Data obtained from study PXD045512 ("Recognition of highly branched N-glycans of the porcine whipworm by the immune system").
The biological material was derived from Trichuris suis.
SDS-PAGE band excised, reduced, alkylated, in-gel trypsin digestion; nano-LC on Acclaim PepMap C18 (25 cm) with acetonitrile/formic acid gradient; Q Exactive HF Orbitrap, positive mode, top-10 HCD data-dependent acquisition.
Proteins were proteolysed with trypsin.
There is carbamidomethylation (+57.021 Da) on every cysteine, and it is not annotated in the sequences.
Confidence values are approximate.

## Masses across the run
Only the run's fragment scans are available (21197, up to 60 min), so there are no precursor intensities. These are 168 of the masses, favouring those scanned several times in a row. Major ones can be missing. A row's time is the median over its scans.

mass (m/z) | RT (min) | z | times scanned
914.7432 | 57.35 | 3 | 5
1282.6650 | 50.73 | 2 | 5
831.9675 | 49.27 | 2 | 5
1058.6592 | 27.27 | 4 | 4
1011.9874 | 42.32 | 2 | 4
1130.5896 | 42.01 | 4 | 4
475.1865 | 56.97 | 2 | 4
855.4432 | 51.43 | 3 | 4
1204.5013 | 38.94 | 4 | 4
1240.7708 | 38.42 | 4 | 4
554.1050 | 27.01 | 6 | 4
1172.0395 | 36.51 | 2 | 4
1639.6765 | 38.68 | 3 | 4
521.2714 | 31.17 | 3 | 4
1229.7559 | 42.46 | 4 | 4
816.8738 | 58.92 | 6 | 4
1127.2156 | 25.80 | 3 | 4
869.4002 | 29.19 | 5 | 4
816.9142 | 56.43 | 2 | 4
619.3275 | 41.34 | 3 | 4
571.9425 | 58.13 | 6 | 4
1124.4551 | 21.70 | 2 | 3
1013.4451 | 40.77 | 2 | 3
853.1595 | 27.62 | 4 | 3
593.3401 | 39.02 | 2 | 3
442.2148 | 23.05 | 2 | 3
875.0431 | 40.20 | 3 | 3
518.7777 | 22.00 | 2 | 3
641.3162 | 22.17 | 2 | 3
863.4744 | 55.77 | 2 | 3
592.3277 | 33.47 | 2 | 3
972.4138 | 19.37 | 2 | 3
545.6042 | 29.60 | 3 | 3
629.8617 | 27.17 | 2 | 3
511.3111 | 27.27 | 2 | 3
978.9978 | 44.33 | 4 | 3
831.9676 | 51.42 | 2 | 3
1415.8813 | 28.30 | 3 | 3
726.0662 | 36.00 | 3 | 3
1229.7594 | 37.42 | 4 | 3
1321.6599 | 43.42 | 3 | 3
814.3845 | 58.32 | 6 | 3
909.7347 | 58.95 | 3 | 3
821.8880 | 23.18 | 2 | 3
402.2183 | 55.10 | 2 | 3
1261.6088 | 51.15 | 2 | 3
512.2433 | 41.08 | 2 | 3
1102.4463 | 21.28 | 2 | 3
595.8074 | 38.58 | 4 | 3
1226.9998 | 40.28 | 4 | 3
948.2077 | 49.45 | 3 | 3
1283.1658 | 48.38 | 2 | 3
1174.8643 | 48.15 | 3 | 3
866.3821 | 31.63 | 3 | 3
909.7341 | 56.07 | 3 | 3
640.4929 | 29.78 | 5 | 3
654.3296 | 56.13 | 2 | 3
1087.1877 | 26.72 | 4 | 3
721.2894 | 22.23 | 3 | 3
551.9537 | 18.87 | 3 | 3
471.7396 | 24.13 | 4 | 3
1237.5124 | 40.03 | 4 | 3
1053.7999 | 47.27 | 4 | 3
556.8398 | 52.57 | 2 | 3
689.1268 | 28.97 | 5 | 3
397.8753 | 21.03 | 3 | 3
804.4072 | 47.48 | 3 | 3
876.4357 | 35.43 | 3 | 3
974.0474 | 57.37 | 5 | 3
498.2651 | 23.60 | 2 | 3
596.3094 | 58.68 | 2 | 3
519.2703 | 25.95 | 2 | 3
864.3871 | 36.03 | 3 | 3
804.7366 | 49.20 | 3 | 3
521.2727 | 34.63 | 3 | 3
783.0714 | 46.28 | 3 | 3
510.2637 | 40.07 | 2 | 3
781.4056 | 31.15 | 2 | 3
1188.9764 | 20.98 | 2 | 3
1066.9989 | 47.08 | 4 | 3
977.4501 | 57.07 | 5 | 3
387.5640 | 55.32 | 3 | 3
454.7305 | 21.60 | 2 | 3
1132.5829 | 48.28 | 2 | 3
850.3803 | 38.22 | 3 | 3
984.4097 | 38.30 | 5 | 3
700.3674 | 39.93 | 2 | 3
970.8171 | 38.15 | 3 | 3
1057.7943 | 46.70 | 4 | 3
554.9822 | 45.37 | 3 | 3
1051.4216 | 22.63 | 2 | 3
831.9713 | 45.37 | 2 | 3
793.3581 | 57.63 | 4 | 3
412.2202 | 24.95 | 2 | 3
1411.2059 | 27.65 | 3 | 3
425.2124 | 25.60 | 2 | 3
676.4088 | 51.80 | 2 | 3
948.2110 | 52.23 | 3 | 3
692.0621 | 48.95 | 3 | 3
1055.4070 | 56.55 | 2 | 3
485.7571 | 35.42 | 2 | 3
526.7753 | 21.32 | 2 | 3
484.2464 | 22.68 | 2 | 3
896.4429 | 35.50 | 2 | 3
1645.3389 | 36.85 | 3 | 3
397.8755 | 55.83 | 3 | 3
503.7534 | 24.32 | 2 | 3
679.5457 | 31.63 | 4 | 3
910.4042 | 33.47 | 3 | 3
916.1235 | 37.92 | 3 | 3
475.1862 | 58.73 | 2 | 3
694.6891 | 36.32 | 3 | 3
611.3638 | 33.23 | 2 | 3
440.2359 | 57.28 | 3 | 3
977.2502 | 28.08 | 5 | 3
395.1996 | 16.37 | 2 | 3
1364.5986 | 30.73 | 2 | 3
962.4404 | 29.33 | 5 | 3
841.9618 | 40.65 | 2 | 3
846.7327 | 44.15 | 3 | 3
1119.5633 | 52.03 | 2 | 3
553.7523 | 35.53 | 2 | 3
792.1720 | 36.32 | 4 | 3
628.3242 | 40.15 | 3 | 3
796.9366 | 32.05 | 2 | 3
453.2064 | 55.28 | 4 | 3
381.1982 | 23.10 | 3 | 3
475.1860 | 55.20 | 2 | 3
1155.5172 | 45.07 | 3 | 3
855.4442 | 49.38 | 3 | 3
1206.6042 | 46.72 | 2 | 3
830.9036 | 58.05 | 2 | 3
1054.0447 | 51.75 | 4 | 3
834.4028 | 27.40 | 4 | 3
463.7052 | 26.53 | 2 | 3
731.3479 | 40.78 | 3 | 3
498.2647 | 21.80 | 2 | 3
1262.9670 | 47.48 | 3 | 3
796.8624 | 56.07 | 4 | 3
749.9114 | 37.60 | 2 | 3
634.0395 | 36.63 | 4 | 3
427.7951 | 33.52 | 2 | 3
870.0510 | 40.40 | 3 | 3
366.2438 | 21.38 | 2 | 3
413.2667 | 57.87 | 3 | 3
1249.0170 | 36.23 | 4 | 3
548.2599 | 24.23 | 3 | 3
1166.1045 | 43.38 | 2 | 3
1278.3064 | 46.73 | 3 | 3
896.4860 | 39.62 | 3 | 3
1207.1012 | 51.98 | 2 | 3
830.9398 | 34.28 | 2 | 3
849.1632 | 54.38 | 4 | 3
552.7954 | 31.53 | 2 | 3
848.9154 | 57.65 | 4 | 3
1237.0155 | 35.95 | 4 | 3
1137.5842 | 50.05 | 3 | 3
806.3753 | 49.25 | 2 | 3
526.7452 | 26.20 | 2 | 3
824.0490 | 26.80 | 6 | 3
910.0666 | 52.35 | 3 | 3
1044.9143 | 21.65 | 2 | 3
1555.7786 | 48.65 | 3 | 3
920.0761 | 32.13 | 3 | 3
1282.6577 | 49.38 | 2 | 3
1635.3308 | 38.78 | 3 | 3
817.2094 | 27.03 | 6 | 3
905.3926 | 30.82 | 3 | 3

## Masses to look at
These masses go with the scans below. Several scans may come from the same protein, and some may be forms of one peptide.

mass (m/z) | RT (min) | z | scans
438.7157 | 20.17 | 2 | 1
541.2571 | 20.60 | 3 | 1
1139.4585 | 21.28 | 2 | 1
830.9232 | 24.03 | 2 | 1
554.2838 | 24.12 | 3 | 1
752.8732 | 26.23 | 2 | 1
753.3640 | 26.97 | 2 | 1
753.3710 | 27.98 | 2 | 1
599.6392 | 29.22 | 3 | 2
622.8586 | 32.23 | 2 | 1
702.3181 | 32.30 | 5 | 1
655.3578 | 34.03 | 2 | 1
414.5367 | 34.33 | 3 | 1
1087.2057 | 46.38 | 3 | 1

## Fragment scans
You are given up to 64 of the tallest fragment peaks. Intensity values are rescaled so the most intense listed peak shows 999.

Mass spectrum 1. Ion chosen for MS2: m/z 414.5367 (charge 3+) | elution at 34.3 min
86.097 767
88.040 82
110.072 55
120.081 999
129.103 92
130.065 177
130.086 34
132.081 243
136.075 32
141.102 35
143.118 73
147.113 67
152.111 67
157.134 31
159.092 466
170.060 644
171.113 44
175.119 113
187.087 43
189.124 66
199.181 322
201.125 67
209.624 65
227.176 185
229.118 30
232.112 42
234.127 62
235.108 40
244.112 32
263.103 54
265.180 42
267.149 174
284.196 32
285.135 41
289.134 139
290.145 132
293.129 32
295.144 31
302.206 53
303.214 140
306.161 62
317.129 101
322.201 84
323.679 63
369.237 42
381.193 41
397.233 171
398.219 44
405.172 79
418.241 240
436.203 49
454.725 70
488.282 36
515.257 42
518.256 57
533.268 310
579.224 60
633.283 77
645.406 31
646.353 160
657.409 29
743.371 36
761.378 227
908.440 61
What it could be:
- WFFDLDDRK	firm, 99%
From: BPTI/Kunitz inhibitor domain-containing protein (M514_12825, A0A085MYB3)
Annotated peaks: Imm-L/I = 86.097; Imm-D = 88.040; Imm-F = 120.081; y(1)-H2O = 129.103; y(1)-NH3 = 130.086; y(1) = 147.113; y(2)²⁺ = 152.111; Imm-W = 159.092; DL-CO internal = 201.125; y(3)²⁺ = 209.624; DL internal = 229.118; FD-CO internal = 235.108; FD internal = 263.103; FF-CO internal = 267.149; FF internal = 295.144; y(2) = 303.214; a(2) = 306.161; y(5)²⁺ = 323.679; y(6)²⁺ = 381.193; y(3) = 418.241; y(7)²⁺ = 454.725; y(4)-H2O = 515.257; y(4) = 533.268; y(5) = 646.353; y(6)-H2O = 743.371; y(6) = 761.378; y(7) = 908.440

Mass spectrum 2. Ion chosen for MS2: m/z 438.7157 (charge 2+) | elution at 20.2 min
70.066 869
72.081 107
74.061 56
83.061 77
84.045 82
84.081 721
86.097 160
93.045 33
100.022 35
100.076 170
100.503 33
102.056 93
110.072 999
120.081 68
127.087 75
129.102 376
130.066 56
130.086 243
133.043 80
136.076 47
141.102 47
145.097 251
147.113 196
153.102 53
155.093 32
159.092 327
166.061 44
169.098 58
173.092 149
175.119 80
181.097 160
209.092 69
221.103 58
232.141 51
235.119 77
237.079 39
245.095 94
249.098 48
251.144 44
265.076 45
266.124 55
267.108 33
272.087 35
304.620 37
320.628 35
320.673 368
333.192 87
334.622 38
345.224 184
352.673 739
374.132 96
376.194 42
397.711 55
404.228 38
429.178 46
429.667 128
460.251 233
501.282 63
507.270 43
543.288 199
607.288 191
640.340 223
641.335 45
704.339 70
What it could be:
- ATPM(ox)DIGR	firm, 99%
From: Fructose-bisphosphate aldolase (M513_00518, A0A085MNM9)
Annotated peaks: Imm-P = 70.066; Imm-T = 74.061; Imm-L/I = 86.097; a(2) = 145.097; b(2) = 173.092; y(1) = 175.119; y(2) = 232.141; y(6)-CH4SO²⁺ = 320.673; y(3) = 345.224; y(6)²⁺ = 352.673; y(4) = 460.251; y(5)-CH4SO = 543.288; y(5) = 607.288; y(6)-CH4SO = 640.340; y(6) = 704.339

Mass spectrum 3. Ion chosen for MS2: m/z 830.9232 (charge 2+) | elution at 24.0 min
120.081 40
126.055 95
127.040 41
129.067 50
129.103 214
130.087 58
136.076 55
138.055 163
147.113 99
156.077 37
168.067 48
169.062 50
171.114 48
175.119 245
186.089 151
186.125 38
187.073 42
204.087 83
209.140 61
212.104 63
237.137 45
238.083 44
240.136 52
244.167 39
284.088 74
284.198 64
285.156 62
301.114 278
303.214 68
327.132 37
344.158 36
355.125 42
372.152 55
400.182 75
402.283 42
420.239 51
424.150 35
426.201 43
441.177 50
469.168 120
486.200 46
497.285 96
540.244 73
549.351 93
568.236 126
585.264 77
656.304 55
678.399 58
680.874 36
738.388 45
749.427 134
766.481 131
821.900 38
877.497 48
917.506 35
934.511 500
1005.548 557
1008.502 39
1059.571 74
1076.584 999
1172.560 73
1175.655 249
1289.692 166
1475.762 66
What it could be:
- GQDANVAAGQAEFVKR	firm, 99%
From: Fructose-bisphosphate aldolase (M513_00518, A0A085MNM9)
Annotated peaks: Imm-F = 120.081; AG internal = 129.067; b(2)-NH3 = 169.062; VA internal = 171.114; y(1) = 175.119; b(2) = 186.089; DA internal = 187.073; b(3)-NH3 = 284.088; ANV internal = 285.156; b(3) = 301.114; y(2) = 303.214; a(4) = 344.158; b(4)-NH3 = 355.125; b(4) = 372.152; DANV internal = 400.182; y(3) = 402.283; b(5)-NH3 = 469.168; b(5) = 486.200; y(4) = 549.351; b(6)-NH3 = 568.236; b(6) = 585.264; b(7) = 656.304; y(5) = 678.399; y(13)²⁺ = 680.874; y(14)²⁺ = 738.388; y(6) = 749.427; y(7) = 877.497; y(8) = 934.511; y(9) = 1005.548; y(10) = 1076.584; y(11) = 1175.655; y(12) = 1289.692; y(14) = 1475.762

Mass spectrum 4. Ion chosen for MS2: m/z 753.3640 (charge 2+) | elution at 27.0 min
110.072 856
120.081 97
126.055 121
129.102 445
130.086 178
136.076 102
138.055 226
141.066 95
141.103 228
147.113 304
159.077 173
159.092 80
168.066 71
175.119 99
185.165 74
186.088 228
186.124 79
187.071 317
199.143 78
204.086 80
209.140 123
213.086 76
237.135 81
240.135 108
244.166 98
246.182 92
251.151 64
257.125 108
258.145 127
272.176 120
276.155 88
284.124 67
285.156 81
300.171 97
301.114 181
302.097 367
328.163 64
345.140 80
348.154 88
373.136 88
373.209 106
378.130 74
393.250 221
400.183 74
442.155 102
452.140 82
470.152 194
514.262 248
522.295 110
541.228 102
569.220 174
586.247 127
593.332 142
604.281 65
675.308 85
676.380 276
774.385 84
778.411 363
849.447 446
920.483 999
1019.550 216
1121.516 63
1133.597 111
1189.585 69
What it could be:
- GQ(deam)DANVAAGQAEFVK	firm, 98%
From: Fructose-bisphosphate aldolase (M513_00518, A0A085MNM9)
Annotated peaks: Imm-F = 120.081; y(1)-H2O = 129.102; y(1)-NH3 = 130.086; y(1) = 147.113; a(2) = 159.077; AN internal = 186.088; b(2) = 187.071; y(2) = 246.182; AGQ internal = 257.125; ANV internal = 285.156; DAN internal = 301.114; b(3) = 302.097; AAGQ internal = 328.163; a(4) = 345.140; AEF internal = 348.154; b(4) = 373.136; y(3) = 393.250; DANV internal = 400.183; b(5)-NH3 = 470.152; y(4) = 522.295; b(6)-NH3 = 569.220; b(6) = 586.247; y(5) = 593.332; y(7) = 778.411; y(8) = 849.447; y(9) = 920.483; y(10) = 1019.550; y(11) = 1133.597

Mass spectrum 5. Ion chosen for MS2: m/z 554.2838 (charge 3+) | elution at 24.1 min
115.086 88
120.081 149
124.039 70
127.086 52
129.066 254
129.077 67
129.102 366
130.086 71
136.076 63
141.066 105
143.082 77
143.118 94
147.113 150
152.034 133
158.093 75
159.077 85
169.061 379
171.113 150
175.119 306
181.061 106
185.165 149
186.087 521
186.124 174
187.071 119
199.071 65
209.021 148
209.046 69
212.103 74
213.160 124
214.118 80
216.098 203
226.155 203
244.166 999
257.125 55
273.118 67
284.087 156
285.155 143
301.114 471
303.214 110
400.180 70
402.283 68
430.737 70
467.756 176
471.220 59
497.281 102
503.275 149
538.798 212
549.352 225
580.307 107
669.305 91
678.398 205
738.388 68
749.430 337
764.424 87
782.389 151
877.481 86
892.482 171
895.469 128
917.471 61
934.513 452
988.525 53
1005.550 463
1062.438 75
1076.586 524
Same neutral mass as scan 3, in a different charge state and at about the same time. The peaks in common include that scan's y(4), y(5), y(6), y(7), y(8), y(9), y(10) and y(14)²⁺.
What it could be:
- GQDANVAAGQAEFVKR	firm, 99%
From: Fructose-bisphosphate aldolase (M513_00518, A0A085MNM9)
Annotated peaks: AA-CO internal = 115.086; Imm-F = 120.081; AG internal = 129.066; AA internal = 143.082; VA-CO internal = 143.118; a(2) = 158.093; DA-CO internal = 159.077; b(2)-NH3 = 169.061; VA internal = 171.113; y(1) = 175.119; b(2) = 186.087; NV-CO internal = 186.124; DA internal = 187.071; NV internal = 214.118; AGQ internal = 257.125; a(3) = 273.118; b(3)-NH3 = 284.087; ANV internal = 285.155; b(3) = 301.114; y(2) = 303.214; DANV internal = 400.180; y(3) = 402.283; y(7)-NH3²⁺ = 430.737; y(8)²⁺ = 467.756; y(9)²⁺ = 503.275; y(10)²⁺ = 538.798; y(4) = 549.352; y(5) = 678.398; y(14)²⁺ = 738.388; y(6) = 749.430; y(7) = 877.481; y(8) = 934.513; y(9)-NH3 = 988.525; y(9) = 1005.550; y(10) = 1076.586

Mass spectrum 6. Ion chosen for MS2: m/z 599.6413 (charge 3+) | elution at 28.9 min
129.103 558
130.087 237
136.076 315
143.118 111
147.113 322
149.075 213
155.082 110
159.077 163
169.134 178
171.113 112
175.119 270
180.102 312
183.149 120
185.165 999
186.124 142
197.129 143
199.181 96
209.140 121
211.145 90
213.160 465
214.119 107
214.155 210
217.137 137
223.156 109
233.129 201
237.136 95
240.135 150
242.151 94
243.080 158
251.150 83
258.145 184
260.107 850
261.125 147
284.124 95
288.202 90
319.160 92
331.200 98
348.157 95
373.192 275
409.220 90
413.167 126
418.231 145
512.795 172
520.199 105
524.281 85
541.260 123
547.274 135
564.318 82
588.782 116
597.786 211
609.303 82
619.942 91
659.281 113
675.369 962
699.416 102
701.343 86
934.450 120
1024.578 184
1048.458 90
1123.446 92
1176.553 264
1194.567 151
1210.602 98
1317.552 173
What it could be: unknown

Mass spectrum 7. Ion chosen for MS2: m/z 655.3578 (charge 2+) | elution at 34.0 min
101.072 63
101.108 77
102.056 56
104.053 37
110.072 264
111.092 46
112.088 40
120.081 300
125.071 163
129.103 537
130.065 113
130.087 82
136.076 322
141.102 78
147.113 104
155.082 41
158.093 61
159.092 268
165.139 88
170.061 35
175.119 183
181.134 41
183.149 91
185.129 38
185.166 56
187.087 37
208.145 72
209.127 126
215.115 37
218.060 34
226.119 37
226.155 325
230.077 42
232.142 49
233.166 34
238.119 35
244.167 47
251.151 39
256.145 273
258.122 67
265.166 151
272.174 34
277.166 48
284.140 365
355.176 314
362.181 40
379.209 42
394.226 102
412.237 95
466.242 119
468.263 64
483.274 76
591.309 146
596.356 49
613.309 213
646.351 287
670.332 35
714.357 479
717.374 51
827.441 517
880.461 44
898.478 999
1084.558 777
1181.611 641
What it could be:
- KPWALTFSFGR	firm, 99%
From: Fructose-bisphosphate aldolase (M513_00518, A0A085MNM9)
Annotated peaks: a(1) = 101.108; Imm-R-NH3 = 112.088; Imm-F = 120.081; y(1)-NH3 = 158.093; Imm-W = 159.092; y(1) = 175.119; AL internal = 185.129; b(2)-H2O = 208.145; b(2)-NH3 = 209.127; y(2)-NH3 = 215.115; b(2) = 226.155; y(2) = 232.142; PW-CO internal = 256.145; WA internal = 258.122; PW internal = 284.140; PWA internal = 355.176; y(3)-NH3 = 362.181; y(3) = 379.209; b(3)-H2O = 394.226; b(3) = 412.237; y(4) = 466.242; PWAL internal = 468.263; b(4) = 483.274; y(10)²⁺ = 591.309; b(5) = 596.356; y(5) = 613.309; parent-H2O²⁺ = 646.351; y(6) = 714.357; y(7) = 827.441; y(8)-H2O = 880.461; y(8) = 898.478; y(9) = 1084.558; y(10) = 1181.611

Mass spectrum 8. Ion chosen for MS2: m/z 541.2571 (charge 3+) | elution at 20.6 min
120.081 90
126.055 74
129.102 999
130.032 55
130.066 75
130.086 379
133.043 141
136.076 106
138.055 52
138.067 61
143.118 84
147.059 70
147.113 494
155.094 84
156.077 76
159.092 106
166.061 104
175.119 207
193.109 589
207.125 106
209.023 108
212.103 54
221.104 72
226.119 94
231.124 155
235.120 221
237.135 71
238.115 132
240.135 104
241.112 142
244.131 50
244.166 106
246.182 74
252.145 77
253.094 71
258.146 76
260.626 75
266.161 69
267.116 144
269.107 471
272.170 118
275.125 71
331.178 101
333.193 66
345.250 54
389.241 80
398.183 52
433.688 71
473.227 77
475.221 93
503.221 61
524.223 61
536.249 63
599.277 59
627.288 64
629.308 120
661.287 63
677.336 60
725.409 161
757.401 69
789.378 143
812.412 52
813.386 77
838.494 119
What it could be: unknown

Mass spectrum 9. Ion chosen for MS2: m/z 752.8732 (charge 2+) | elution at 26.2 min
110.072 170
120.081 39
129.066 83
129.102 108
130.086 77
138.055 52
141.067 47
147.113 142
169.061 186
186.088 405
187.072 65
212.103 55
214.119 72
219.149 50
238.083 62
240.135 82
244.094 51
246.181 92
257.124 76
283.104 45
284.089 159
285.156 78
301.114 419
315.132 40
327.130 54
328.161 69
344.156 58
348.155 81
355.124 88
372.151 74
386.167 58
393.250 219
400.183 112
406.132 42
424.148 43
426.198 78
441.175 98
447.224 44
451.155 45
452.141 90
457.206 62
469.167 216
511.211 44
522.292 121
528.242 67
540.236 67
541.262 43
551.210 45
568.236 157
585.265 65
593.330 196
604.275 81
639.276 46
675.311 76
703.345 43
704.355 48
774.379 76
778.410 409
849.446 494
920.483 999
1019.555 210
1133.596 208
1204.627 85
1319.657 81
Relative to scan 4, the neutral mass is about 0.98 Da lighter. Shared peaks include that scan's y(3), y(4), y(5), y(7), y(8), y(9), y(10) and y(11). Shifted by that mass: scan 4's b(2) to 186.088, b(3) to 301.114, b(4) to 372.151, b(6) to 585.265.
What it could be:
- GQDANVAAGQAEFVK	firm, 99%
From: Fructose-bisphosphate aldolase (M513_00518, A0A085MNM9)
Annotated peaks: Imm-F = 120.081; AG internal = 129.066; y(1)-H2O = 129.102; y(1)-NH3 = 130.086; y(1) = 147.113; b(2)-NH3 = 169.061; b(2) = 186.088; DA internal = 187.072; NV internal = 214.119; QD internal = 244.094; y(2) = 246.181; AGQ internal = 257.124; b(3)-H2O = 283.104; b(3)-NH3 = 284.089; ANV internal = 285.156; b(3) = 301.114; QDA internal = 315.132; AAGQ internal = 328.161; a(4) = 344.156; AEF internal = 348.155; b(4)-NH3 = 355.124; b(4) = 372.151; GQAE internal = 386.167; y(3) = 393.250; DANV internal = 400.183; AEFV internal = 447.224; b(5)-NH3 = 469.167; y(4) = 522.292; b(6)-NH3 = 568.236; b(6) = 585.265; y(5) = 593.330; b(7)-NH3 = 639.276; y(6)-NH3 = 704.355; y(7) = 778.410; y(8) = 849.446; y(9) = 920.483; y(10) = 1019.555; y(11) = 1133.596; y(12) = 1204.627; y(13) = 1319.657

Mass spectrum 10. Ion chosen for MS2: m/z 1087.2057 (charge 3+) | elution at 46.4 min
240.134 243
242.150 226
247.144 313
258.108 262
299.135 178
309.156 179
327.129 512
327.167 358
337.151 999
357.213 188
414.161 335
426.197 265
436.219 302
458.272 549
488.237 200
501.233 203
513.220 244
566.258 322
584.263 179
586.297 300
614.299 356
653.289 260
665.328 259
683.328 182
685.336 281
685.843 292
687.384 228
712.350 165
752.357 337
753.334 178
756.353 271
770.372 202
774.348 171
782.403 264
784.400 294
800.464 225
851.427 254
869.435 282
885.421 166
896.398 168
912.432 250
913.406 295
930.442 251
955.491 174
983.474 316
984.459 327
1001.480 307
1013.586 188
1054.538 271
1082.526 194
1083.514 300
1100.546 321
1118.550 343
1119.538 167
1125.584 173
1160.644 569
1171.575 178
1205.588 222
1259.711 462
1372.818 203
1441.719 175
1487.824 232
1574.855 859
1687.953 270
What it could be: unknown

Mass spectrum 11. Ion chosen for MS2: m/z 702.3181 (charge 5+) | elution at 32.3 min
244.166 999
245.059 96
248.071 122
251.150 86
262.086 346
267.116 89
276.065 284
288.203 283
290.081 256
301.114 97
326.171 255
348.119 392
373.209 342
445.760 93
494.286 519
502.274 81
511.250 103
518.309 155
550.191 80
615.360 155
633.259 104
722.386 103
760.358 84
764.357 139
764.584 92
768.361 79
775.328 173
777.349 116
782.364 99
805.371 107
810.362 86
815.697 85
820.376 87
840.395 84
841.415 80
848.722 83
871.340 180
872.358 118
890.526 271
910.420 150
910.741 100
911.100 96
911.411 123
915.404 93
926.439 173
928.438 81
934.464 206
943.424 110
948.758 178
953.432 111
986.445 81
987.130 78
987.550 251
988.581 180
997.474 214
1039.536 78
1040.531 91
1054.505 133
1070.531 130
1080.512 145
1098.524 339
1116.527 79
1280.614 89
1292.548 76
What it could be: none found

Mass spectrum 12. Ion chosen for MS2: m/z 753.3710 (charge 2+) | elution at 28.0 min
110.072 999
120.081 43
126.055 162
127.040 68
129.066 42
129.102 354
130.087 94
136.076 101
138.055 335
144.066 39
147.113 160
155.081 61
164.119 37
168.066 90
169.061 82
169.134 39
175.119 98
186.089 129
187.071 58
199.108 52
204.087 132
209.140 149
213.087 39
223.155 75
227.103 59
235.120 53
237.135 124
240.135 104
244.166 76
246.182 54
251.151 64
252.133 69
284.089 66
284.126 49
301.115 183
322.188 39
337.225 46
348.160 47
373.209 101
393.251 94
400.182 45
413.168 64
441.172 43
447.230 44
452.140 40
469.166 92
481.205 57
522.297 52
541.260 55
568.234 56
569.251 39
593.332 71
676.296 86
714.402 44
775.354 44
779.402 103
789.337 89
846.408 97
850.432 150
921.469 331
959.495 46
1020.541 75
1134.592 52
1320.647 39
The same precursor as scan 4. A modification may sit on another residue here, which would move the fragments between the two sites. Recurring here: that scan's y(1), y(2), y(3), y(4) and y(5).
What it could be:
- GQDANVAAGQ(deam)AEFVK	firm, 98%
From: Fructose-bisphosphate aldolase (M513_00518, A0A085MNM9)
Annotated peaks: Imm-F = 120.081; y(1)-H2O = 129.102; y(1)-NH3 = 130.087; y(1) = 147.113; b(2)-NH3 = 169.061; b(2) = 186.089; y(2) = 246.182; b(3)-NH3 = 284.089; b(3) = 301.115; y(3) = 393.251; DANV internal = 400.182; b(5)-NH3 = 469.166; y(4) = 522.297; b(6)-NH3 = 568.234; y(5) = 593.332; y(7) = 779.402; y(8) = 850.432; y(9) = 921.469; y(10) = 1020.541; y(11) = 1134.592; y(13) = 1320.647

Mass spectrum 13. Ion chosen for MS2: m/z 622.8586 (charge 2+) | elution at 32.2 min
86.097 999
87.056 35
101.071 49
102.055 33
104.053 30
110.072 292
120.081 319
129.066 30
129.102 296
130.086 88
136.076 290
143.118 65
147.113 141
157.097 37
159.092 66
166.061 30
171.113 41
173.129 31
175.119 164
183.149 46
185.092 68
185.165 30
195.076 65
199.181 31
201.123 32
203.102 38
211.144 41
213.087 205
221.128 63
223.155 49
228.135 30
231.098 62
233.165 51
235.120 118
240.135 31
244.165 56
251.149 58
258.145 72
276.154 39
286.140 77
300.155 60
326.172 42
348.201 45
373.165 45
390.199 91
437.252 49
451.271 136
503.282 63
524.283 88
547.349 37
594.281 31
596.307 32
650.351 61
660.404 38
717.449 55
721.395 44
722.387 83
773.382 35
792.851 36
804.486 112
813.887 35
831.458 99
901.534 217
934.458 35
What it could be:
- ETLPSGLTLSVK	good, 95%
From: Proteasome subunit alpha type-1 (M513_04285, A0A085NQH6)
Annotated peaks: Imm-L/I = 86.097; a(1) = 102.055; y(1)-H2O = 129.102; y(1)-NH3 = 130.086; y(1) = 147.113; a(2) = 203.102; b(2)-H2O = 213.087; b(2) = 231.098; SGL-H2O internal = 240.135; SGL internal = 258.145; b(3)-H2O = 326.172; y(9)²⁺ = 451.271; y(5) = 547.349; y(7) = 717.449; y(8) = 804.486; y(9) = 901.534

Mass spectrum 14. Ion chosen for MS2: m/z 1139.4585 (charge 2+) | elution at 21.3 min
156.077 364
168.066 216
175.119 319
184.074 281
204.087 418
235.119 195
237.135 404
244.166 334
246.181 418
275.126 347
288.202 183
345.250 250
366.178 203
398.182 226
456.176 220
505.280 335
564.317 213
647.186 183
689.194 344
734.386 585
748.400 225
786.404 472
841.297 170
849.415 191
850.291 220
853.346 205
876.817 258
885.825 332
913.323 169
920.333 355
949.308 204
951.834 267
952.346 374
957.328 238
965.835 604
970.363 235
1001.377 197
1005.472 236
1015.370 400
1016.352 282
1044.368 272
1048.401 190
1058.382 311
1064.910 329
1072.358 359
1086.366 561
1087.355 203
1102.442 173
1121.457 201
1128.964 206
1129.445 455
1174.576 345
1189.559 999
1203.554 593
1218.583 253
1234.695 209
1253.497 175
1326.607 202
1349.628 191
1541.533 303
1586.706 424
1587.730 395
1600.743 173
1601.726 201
What it could be: not identified

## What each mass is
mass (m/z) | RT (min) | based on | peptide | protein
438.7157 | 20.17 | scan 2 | ATPM(ox)DIGR | Fructose-bisphosphate aldolase (A0A085MNM9)
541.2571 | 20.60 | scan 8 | unknown | -
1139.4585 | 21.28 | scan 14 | unknown | -
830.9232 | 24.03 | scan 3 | GQDANVAAGQAEFVKR | Fructose-bisphosphate aldolase (A0A085MNM9)
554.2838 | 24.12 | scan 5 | GQDANVAAGQAEFVKR | Fructose-bisphosphate aldolase (A0A085MNM9)
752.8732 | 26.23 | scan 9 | GQDANVAAGQAEFVK | Fructose-bisphosphate aldolase (A0A085MNM9)
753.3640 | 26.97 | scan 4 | GQ(deam)DANVAAGQAEFVK | Fructose-bisphosphate aldolase (A0A085MNM9)
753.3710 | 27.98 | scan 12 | GQDANVAAGQ(deam)AEFVK | Fructose-bisphosphate aldolase (A0A085MNM9)
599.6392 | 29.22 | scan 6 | unknown | -
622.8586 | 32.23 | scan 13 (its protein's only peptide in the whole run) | ETLPSGLTLSVK | Proteasome subunit alpha type-1 (A0A085NQH6) (rests on one peptide)
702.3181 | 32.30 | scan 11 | unknown | -
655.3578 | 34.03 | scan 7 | KPWALTFSFGR | Fructose-bisphosphate aldolase (A0A085MNM9)
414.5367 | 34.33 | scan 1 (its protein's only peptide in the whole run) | WFFDLDDRK | BPTI/Kunitz inhibitor domain-containing protein (A0A085MYB3) (rests on one peptide)
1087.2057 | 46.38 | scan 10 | unknown | -

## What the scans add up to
- Scans 2, 3, 4, 5, 7, 9 and 12: 4 peptides of Fructose-bisphosphate aldolase (M513_00518, A0A085MNM9). These scans cover residues 275-282, 344-354 and 366-381 of its 413 residues.